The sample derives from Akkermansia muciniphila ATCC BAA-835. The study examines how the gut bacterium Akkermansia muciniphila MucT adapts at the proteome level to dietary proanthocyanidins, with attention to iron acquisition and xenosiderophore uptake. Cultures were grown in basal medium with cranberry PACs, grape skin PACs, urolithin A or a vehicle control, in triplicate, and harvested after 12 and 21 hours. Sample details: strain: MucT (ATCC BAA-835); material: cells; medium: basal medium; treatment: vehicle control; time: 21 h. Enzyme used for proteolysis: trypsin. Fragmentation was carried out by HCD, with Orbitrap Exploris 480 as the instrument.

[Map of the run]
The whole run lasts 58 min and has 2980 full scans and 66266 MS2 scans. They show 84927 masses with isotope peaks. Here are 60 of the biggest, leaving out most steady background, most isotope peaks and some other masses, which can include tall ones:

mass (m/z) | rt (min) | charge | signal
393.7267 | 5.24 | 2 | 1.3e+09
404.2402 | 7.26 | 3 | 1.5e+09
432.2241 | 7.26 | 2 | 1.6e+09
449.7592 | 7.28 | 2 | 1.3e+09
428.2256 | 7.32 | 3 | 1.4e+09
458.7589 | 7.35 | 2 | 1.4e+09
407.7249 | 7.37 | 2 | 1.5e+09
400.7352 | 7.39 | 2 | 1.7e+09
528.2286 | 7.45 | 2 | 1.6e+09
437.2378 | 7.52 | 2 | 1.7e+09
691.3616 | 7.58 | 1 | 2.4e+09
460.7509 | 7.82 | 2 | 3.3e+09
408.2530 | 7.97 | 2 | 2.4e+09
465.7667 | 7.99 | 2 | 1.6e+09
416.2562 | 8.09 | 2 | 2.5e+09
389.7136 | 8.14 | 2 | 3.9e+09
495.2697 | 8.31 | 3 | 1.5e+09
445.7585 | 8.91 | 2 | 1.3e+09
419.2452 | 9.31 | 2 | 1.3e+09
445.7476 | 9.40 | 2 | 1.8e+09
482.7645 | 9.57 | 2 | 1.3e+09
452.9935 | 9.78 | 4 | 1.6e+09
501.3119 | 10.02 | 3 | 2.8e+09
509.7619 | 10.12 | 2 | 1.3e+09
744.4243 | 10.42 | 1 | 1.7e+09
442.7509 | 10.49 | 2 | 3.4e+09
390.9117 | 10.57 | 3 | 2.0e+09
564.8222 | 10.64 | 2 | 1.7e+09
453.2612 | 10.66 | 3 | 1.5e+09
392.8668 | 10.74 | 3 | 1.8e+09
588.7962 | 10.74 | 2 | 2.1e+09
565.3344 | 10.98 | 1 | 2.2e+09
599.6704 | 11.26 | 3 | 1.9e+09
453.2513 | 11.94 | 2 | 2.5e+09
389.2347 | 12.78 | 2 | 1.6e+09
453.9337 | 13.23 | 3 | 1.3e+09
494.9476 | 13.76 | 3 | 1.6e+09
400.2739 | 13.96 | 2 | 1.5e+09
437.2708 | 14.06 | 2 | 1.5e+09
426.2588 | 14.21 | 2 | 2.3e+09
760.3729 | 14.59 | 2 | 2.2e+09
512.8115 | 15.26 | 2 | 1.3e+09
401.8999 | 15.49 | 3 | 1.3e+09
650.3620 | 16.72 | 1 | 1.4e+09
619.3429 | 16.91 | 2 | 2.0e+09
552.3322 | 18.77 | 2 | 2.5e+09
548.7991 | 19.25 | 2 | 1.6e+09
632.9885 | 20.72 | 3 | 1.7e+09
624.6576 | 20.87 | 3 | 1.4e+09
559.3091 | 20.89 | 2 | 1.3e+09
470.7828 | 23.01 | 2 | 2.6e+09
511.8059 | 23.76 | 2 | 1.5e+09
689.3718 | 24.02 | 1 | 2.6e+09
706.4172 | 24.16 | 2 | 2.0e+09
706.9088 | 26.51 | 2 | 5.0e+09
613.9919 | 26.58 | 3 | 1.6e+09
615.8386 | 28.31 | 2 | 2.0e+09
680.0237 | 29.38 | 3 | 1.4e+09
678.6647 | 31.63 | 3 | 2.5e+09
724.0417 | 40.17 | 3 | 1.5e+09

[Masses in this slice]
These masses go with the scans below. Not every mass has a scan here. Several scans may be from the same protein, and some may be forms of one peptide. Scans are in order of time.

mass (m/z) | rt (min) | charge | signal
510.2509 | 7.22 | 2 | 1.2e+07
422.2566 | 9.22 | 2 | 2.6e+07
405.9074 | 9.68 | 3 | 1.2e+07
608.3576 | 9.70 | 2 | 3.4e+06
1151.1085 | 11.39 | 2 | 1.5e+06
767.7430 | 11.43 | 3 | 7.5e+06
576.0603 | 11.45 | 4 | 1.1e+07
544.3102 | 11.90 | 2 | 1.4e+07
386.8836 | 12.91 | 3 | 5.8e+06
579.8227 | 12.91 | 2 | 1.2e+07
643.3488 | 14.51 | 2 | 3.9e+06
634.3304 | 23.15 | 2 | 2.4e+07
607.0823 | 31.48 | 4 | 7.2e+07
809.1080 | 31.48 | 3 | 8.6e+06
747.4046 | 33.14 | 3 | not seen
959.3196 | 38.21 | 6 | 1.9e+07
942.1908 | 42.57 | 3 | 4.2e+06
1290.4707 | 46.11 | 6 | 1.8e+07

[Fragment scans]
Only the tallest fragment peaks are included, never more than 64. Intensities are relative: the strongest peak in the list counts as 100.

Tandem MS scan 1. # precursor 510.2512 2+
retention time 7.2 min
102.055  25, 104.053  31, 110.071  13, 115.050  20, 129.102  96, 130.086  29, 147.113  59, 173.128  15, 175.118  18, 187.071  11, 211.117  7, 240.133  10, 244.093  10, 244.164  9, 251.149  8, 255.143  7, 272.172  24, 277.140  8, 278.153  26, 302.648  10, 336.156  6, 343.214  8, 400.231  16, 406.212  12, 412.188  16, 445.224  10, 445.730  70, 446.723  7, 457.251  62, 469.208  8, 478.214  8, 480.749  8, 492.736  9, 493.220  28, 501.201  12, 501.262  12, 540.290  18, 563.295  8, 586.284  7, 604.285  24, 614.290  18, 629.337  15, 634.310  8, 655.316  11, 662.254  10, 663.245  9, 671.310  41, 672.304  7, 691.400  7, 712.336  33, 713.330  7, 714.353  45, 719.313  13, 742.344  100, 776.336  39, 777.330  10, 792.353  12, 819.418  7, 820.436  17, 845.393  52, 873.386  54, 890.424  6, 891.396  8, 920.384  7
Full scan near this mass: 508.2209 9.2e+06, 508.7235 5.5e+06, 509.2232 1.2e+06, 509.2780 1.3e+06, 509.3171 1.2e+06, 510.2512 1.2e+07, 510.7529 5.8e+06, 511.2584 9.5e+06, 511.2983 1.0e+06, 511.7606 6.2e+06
Plausible peptides: {"ARGEAEGAMK": "99%"}
Fragment ions:
742.344  b8
129.102  y1-H2O
147.113  y1
873.386  b9
845.393  a9
714.353  a8
671.310  b7
104.053  M immonium
130.086  y1-NH3
278.153  y2
102.055  E immonium
614.290  b6
792.353  y8
406.212  y4
211.117  b2-NH3
336.156  b7(2+)

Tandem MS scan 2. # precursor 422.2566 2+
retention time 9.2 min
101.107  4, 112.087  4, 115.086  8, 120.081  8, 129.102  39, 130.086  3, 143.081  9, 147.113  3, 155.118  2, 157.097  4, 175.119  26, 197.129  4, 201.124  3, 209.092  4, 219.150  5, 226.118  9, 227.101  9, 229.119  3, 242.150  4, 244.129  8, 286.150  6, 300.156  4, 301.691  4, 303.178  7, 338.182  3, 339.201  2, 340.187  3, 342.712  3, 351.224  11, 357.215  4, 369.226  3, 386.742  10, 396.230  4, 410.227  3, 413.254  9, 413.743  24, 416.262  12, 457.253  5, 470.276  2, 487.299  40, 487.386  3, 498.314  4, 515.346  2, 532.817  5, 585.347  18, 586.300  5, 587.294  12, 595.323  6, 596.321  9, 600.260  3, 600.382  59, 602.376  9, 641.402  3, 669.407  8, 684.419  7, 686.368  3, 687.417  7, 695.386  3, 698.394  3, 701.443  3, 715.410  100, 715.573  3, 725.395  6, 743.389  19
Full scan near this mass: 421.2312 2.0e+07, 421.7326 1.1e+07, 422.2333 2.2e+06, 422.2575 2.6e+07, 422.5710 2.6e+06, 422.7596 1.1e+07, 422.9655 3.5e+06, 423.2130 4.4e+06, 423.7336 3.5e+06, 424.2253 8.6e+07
Plausible peptides: {"KDIAIQR": "99%"}
Fragment ions:
715.410  y6
600.382  y5
487.299  y4
175.119  y1
413.743  parent-NH3(2+)
416.262  y3
227.101  b2-NH3
413.254  parent-H2O(2+)
226.118  b2-H2O
244.129  b2
303.178  y2
286.150  y2-NH3
112.087  R-NH3 immonium
357.215  b3
300.156  int DIA
101.107  a1
340.187  b3-NH3
229.119  int DI
201.124  int DI-CO
339.201  b3-H2O
470.276  y4-NH3
Probably co-isolated: AAVSALRR, 2+, precursor 422.26. Ions: b2 143.081, b3 242.150, y4 515.346, y5 602.376, b7 669.407, y6 701.443

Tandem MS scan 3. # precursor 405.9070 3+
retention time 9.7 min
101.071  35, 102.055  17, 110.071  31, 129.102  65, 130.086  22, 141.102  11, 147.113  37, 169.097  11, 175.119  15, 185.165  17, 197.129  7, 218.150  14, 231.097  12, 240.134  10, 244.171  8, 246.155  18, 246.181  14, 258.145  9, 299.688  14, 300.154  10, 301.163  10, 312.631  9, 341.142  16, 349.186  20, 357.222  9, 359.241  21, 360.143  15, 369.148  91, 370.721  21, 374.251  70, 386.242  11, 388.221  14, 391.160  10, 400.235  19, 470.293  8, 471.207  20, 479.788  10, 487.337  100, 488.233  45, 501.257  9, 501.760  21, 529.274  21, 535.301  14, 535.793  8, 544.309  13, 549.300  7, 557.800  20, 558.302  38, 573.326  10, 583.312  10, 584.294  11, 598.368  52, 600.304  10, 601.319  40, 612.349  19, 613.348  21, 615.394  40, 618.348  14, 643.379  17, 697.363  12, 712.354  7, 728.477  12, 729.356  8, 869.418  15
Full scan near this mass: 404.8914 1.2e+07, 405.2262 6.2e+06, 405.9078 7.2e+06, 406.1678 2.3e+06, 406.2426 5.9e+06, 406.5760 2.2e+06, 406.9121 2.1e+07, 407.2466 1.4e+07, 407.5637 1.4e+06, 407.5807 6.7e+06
Plausible peptides: {"KETELQIARK": "99%"}
Fragment ions:
487.337  y4
374.251  y3
129.102  y1-H2O
598.368  y5-NH3
488.233  b4
601.319  b5
615.394  y5
147.113  y1
101.071  Q immonium
130.086  y1-NH3
471.207  b4-NH3
400.235  parent-NH3(3+)
102.055  E immonium
360.143  int ETE
299.688  y5-NH3(2+)
535.301  b9(2+)
544.309  y9(2+)
231.097  int ET
728.477  y6
584.294  b5-NH3
573.326  a5
301.163  b5(2+)
479.788  y8(2+)
583.312  b5-H2O
240.134  b2-H2O
357.222  y3-NH3
258.145  b2
535.793  y9-NH3(2+)
244.171  y4(2+)
712.354  b6-NH3

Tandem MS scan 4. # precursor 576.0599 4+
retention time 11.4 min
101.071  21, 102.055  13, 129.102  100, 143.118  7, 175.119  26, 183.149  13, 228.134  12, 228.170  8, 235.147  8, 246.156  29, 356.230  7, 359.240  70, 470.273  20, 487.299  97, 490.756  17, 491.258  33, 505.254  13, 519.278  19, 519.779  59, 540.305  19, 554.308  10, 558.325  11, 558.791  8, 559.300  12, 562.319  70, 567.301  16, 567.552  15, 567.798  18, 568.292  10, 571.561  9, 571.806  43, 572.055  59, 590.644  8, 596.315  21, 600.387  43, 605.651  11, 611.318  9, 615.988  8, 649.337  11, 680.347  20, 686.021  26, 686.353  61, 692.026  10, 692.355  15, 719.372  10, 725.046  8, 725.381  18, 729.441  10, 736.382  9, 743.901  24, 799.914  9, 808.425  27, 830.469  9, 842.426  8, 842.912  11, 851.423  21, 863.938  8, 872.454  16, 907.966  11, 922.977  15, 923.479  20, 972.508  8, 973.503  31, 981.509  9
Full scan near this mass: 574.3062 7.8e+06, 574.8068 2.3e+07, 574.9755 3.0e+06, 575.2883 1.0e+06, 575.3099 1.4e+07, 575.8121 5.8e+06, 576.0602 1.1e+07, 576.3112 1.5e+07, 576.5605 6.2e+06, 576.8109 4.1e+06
Plausible peptides: {"KVQTTQENERKETELQIAR": "99%"}
Fragment ions:
487.299  y4
359.240  y3
686.353  b17(3+) isotope
572.055  parent-NH3(4+) isotope
600.387  y5
571.806  parent-NH3(4+)
491.258  b12(3+)
973.503  y16(2+)
246.156  y2
808.425  y13(2+)
686.021  b17(3+)
175.119  y1
743.901  y12(2+)
101.071  Q immonium
851.423  b14(2+)
923.479  y15(2+) isotope
470.273  y4-NH3
725.381  y18(3+) isotope
872.454  y14(2+)
922.977  y15(2+)
692.355  y17(3+) isotope
102.055  E immonium
228.134  int VQ
907.966  b15(2+)
649.337  y16(3+)
558.325  b5
605.651  b15(3+)
842.912  b14-NH3(2+)
692.026  y17(3+)
571.561  parent-H2O(4+)
736.382  b12(2+)
799.914  y13-NH3(2+)
830.469  y7
228.170  b2
725.046  y18(3+)
863.938  y14-NH3(2+)
842.426  b14-H2O(2+)
356.230  b3

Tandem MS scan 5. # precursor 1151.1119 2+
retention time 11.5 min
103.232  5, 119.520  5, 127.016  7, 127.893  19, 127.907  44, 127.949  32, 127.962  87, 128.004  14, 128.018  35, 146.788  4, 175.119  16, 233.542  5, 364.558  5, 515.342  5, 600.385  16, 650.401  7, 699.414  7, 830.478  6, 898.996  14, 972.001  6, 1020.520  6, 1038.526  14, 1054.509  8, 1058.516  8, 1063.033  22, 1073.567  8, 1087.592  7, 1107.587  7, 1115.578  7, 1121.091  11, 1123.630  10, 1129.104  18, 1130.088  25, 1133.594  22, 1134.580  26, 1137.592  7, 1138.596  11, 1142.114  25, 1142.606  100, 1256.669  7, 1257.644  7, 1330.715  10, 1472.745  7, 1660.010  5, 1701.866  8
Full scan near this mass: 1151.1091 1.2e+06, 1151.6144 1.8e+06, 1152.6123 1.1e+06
Same neutral mass as scan 4, in a different charge state and at about the same time. Shared peaks include scan 4's y1, y5 and y7.
Plausible peptides: {"KVQTTQENERKETELQIAR": "90%"}
Fragment ions:
1142.606  parent-NH3(2+)
1142.114  parent-H2O(2+)
175.119  y1
600.385  y5
1058.516  b9
1701.866  b14
972.001  b16(2+)
830.478  y7

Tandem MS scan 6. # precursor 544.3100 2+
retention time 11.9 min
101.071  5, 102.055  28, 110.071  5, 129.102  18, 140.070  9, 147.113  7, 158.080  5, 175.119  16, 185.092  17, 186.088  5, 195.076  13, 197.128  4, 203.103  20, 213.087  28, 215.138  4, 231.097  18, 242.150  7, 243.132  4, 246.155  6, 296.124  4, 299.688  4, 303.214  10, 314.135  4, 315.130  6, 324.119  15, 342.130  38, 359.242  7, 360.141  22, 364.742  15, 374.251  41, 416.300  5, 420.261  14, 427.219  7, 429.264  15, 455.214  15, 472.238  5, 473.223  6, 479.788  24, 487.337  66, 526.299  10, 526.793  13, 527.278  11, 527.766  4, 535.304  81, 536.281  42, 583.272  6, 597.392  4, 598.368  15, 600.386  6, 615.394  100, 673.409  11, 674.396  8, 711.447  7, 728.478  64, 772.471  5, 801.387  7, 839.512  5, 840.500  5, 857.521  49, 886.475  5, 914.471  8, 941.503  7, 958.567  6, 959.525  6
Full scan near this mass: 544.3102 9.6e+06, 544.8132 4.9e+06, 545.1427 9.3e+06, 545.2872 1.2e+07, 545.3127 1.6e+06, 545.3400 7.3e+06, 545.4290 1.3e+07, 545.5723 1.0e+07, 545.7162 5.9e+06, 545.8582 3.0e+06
Compared with scan 3, the neutral mass is about 128.09 Da lighter. Recurring here: that scan's y1, y3, y4, y5, y6 and y8(2+). Shifted by that mass: that scan's b4 to 360.141 (b3 here), b5 to 473.223 (b4 here).
Plausible peptides: {"ETELQIARK": "99%"}
Fragment ions:
615.394  y5
535.304  parent-H2O(2+)
487.337  y4
728.478  y6
857.521  y7
374.251  y3
342.130  b3-H2O
102.055  a1
213.087  b2-H2O
479.788  y8(2+)
360.141  b3
203.103  a2
129.102  y1-H2O
231.097  b2
364.742  y6(2+)
598.368  y5-NH3
455.214  b4-H2O
429.264  y7(2+)
420.261  y7-H2O(2+)
303.214  y2
711.447  y6-NH3
941.503  b8
242.150  int LQ
147.113  y1
958.567  y8
473.223  b4
583.272  b5-H2O
840.500  y7-NH3
101.071  Q immonium
839.512  y7-H2O
472.238  int TELQ
243.132  int EL
215.138  int EL-CO
299.688  y5-NH3(2+)

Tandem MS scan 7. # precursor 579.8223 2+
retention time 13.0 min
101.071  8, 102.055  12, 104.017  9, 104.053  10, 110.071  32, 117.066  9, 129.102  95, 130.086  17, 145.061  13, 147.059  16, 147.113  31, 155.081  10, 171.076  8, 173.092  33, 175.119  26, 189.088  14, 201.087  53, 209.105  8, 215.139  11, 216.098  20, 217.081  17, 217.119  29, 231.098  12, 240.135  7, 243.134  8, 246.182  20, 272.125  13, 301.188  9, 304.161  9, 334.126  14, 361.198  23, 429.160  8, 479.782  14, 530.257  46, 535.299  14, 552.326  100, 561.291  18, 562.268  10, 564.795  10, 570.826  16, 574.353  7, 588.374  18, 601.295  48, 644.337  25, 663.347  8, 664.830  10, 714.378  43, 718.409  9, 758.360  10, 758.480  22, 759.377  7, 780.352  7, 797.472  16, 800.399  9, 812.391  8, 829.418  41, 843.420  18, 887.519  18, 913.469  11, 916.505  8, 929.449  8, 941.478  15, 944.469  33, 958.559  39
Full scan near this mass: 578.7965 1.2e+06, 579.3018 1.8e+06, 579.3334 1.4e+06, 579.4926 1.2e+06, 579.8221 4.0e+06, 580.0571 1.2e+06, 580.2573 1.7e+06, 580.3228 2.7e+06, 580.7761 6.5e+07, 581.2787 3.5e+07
Plausible peptides: {"AEAEGLALKEK": "99%"}
Fragment ions:
129.102  y1-H2O
201.087  b2
958.559  y9
173.092  a2
147.113  y1
758.480  y7
887.519  y8
588.374  y5
130.086  y1-NH3
479.782  y9(2+)
535.299  y10-H2O(2+)
272.125  b3
102.055  E immonium
Probably co-isolated: SETELAPEER, 2+, precursor 580.77. Ions: y1 175.119, b2 217.081, y2 304.161, y4 530.257, y5 601.295, y6 714.378, y7 843.420, y8 944.469

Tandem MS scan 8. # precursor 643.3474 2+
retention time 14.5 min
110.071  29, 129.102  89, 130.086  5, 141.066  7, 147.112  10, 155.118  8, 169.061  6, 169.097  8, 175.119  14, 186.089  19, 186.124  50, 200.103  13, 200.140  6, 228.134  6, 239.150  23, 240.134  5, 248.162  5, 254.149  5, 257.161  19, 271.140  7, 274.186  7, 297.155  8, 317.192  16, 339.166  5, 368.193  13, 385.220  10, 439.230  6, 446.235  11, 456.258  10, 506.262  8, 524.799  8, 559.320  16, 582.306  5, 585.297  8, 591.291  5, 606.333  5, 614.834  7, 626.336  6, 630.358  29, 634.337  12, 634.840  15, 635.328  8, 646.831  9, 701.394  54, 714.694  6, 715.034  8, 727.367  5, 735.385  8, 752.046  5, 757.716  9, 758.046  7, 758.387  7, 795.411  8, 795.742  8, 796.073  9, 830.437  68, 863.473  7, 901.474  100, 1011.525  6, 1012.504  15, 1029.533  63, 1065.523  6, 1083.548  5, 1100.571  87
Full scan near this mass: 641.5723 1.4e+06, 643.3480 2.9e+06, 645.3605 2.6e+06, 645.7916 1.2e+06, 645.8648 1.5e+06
Plausible peptides: {"GKAQAEAALEAAR": "99%"}
Fragment ions:
901.474  y9
1100.571  y11
830.437  y8
1029.533  y10
701.394  y7
186.124  b2
630.358  y6
239.150  b3-H2O
257.161  b3
317.192  y3
559.320  y5
634.840  parent-NH3(2+)
1012.504  y10-NH3
175.119  y1
368.193  b4-NH3
200.103  int AQ
634.337  parent-H2O(2+)
446.235  y4
456.258  b5
385.220  b4
585.297  b6
169.097  b2-NH3
506.262  y10-H2O(2+)
271.140  int AQA
614.834  y12(2+)
1011.525  y10-H2O
439.230  b5-NH3
200.140  int KA
240.134  b3-NH3
1083.548  y11-NH3
727.367  b8

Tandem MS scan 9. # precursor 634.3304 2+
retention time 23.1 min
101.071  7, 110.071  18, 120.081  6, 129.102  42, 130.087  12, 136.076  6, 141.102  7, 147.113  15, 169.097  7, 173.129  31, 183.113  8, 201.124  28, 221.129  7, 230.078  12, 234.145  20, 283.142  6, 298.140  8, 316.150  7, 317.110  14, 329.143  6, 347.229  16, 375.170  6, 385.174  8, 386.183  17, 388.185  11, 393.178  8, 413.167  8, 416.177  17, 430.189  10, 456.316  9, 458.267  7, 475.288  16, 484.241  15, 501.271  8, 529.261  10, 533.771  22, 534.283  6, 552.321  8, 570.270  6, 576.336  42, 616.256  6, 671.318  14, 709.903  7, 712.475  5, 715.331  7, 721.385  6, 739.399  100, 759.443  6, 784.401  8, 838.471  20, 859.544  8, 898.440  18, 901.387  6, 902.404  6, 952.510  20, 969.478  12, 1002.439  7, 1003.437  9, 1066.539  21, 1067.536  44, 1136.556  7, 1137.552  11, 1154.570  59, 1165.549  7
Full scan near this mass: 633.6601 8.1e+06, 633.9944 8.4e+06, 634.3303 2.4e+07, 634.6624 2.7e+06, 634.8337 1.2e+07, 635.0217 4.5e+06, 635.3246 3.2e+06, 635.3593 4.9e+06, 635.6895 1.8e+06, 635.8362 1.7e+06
Plausible peptides: {"ISDNVYTQLSK": "99%"}
Fragment ions:
739.399  y6
1154.570  y10
1067.536  y9
129.102  y1-H2O
576.336  y5
173.129  a2
201.124  b2
952.510  y8
234.145  y2
838.471  y7
416.177  int SDNV
347.229  y3
475.288  y4
147.113  y1
317.110  int SDN
230.078  int DN
130.087  y1-NH3
1137.552  y10-NH3
430.189  b4
529.261  b5
413.167  b4-NH3
393.178  int YTQ
298.140  b3-H2O
183.113  b2-H2O
316.150  b3
1136.556  y10-H2O
101.071  Q immonium
721.385  y6-H2O
136.076  Y immonium
Probably co-isolated: TTPANLTYMTR, 2+, precursor 634.82. Ions: y4 570.270, y5 671.318, y6 784.401, y7 898.440, y8 969.478, y9 1066.539

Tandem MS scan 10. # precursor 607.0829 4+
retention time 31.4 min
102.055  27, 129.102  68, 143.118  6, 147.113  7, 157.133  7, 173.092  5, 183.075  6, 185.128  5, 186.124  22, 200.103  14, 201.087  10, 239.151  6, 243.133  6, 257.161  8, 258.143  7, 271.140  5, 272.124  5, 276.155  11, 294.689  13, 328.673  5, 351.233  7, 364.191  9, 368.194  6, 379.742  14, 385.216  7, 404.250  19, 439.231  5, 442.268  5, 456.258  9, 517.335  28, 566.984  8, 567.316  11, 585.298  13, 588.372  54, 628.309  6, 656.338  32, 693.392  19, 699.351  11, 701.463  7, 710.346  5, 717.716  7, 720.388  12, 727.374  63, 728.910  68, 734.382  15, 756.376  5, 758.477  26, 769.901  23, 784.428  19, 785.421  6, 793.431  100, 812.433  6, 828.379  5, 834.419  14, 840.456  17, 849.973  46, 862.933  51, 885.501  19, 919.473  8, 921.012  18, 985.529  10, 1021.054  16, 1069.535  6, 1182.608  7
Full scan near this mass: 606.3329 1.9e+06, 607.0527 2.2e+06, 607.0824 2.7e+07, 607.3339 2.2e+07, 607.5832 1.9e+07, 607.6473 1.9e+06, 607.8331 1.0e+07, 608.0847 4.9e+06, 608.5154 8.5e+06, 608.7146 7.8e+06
Relative to scan 8, this peptide measures about 1139.62 Da heavier. The peaks in common include that scan's b2, b3, b4, b5, b6 and b8.
Plausible peptides: {"GKAQAEAALEAARAEAEGLALKEK": "99%"}
Fragment ions:
793.431  y15(2+)
728.910  y14(2+)
129.102  y1-H2O
727.374  b8
588.372  y5
862.933  b18(2+)
849.973  y16(2+)
656.338  b7
517.335  y4
102.055  E immonium
758.477  y7
769.901  b16(2+)
186.124  b2
404.250  y3
885.501  y17(2+)
784.428  y15-H2O(2+)
693.392  y13(2+)
921.012  y18(2+)
840.456  b9
1021.054  y20(2+)
734.382  b15(2+)
379.742  y7(2+)
834.419  b17(2+)
200.103  int AQ
585.298  b6
294.689  y5(2+)
276.155  y2
567.316  y16(3+) isotope
985.529  y19(2+)
201.087  int AE
456.258  b5
364.191  b8(2+)
919.473  b19(2+)
257.161  b3
566.984  y16(3+)
258.143  y2-H2O
351.233  y6(2+)
157.133  int AL-CO
147.113  y1
385.216  b4
701.463  y6
239.151  b3-H2O
368.194  b4-NH3
243.133  int LE
183.075  int AE-H2O
710.346  b8-NH3
439.231  b5-NH3
328.673  b7(2+)
272.124  int AEA
271.140  int AQA
185.128  int AL
173.092  int AE-CO
442.268  int ALKE

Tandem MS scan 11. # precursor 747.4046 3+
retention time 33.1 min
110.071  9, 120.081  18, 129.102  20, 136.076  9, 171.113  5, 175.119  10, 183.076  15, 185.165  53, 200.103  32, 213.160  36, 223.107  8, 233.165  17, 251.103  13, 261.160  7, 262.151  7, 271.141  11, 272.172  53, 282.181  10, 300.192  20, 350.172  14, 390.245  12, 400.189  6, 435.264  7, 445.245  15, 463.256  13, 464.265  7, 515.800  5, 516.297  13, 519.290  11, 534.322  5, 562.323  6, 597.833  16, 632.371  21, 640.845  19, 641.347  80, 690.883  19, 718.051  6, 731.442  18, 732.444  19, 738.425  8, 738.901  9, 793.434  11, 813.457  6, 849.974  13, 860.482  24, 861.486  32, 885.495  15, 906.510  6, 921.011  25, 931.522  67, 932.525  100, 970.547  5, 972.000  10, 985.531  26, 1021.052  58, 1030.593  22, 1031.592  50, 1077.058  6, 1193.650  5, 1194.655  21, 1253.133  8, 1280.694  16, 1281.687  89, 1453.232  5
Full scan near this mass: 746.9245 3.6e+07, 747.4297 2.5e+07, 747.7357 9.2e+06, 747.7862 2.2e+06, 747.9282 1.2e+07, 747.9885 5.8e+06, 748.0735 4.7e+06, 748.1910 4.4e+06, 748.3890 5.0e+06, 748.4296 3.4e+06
Relative to scan 10, this peptide measures about 185.11 Da lighter. Recurring here: that scan's y15(2+), y16(2+), y17(2+), y18(2+), y19(2+) and y20(2+). Moved by the same mass: scan 10's b4 to 200.103 (b2 here), b5 to 271.141 (b3 here), b6 to 400.189 (b4 here).
Plausible peptides: {"AQAEAALEAARAEAEGLALKEK": "90%"}
Fragment ions:
1021.052  y20(2+)
200.103  b2
985.531  y19(2+)
921.011  y18(2+)
129.102  y1-H2O
183.076  b2-NH3
885.495  y17(2+)
849.974  y16(2+)
793.434  y15(2+)
271.141  b3
435.264  y8-H2O(2+)
400.189  b4
Probably co-isolated: LVSYVAEVLEKSR, 2+, precursor 746.92. Ions: y1 175.119, b2 213.160, y2 262.151, b3 300.192, y3 390.245, b4 463.256, y4 519.290, b5 562.323, y5 632.371, y6 731.442, y7 860.482, y8 931.522, y9 1030.593, y10 1193.650, y11 1280.694

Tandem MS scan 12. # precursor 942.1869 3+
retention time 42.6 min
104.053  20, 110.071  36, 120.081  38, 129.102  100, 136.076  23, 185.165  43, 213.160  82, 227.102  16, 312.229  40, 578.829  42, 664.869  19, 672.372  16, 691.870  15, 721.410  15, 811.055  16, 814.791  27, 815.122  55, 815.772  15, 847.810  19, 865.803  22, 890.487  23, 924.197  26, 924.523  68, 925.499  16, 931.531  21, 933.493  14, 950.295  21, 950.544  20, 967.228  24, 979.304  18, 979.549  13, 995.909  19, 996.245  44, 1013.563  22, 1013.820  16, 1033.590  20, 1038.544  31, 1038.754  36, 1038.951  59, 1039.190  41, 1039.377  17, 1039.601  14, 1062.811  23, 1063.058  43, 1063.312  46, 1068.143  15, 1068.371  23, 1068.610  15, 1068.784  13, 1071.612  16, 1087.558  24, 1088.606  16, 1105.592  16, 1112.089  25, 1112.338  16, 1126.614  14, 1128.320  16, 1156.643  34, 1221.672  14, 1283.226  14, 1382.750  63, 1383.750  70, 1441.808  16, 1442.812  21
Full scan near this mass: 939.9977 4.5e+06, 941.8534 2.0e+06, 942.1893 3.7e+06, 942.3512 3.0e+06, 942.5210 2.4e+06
Plausible peptides: {"VIVM(+15.99)RGK(+42.01)AQAEAALEAARAEAEGLALK": "55%"}
Fragment ions:
129.102  y1-H2O
213.160  b2
1383.750  b13
185.165  a2
312.229  b3
1442.812  y14 isotope
104.053  M immonium
664.869  y13(2+)
1105.592  y22(2+)
1441.808  y14
721.410  y14(2+)
1039.601  y10-H2O

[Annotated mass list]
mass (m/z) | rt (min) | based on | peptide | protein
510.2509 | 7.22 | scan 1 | ARGEAEGAMK | Band 7 protein (B2URB5)
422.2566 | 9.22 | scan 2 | KDIAIQR | Band 7 protein (B2URB5)
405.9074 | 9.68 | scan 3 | KETELQIARK | Band 7 protein (B2URB5)
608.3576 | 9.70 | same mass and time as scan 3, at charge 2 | KETELQIARK | Band 7 protein (B2URB5)
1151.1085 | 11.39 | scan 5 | KVQTTQENERKETELQIAR | Band 7 protein (B2URB5)
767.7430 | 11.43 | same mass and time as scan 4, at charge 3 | KVQTTQENERKETELQIAR | Band 7 protein (B2URB5)
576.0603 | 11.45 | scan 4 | KVQTTQENERKETELQIAR | Band 7 protein (B2URB5)
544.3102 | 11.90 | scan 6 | ETELQIARK | Band 7 protein (B2URB5)
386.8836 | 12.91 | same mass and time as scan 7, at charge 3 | AEAEGLALKEK | Band 7 protein (B2URB5)
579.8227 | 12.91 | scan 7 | AEAEGLALKEK | Band 7 protein (B2URB5)
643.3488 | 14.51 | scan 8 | GKAQAEAALEAAR | Band 7 protein (B2URB5)
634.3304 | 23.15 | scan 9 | ISDNVYTQLSK | Band 7 protein (B2URB5)
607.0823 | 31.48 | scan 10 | GKAQAEAALEAARAEAEGLALKEK | Band 7 protein (B2URB5)
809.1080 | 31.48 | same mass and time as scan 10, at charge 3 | GKAQAEAALEAARAEAEGLALKEK | Band 7 protein (B2URB5)
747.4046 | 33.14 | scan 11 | AQAEAALEAARAEAEGLALKEK | Band 7 protein (B2URB5)
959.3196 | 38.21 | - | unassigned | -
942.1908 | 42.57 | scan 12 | VIVM(+15.99)RGK(+42.01)AQAEAALEAARAEAEGLALK (uncertain) | Band 7 protein (B2URB5), if the peptide is right
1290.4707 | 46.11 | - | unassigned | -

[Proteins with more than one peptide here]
- Scans 1, 2, 3, 4, 5, 6, 7, 8, 9, 10 and 11: 10 peptides of Band 7 protein (Amuc_1175, B2URB5). These scans cover residues 179-189, 219-254 and 280-303 of its 350 residues. Scan 12 may belong here too.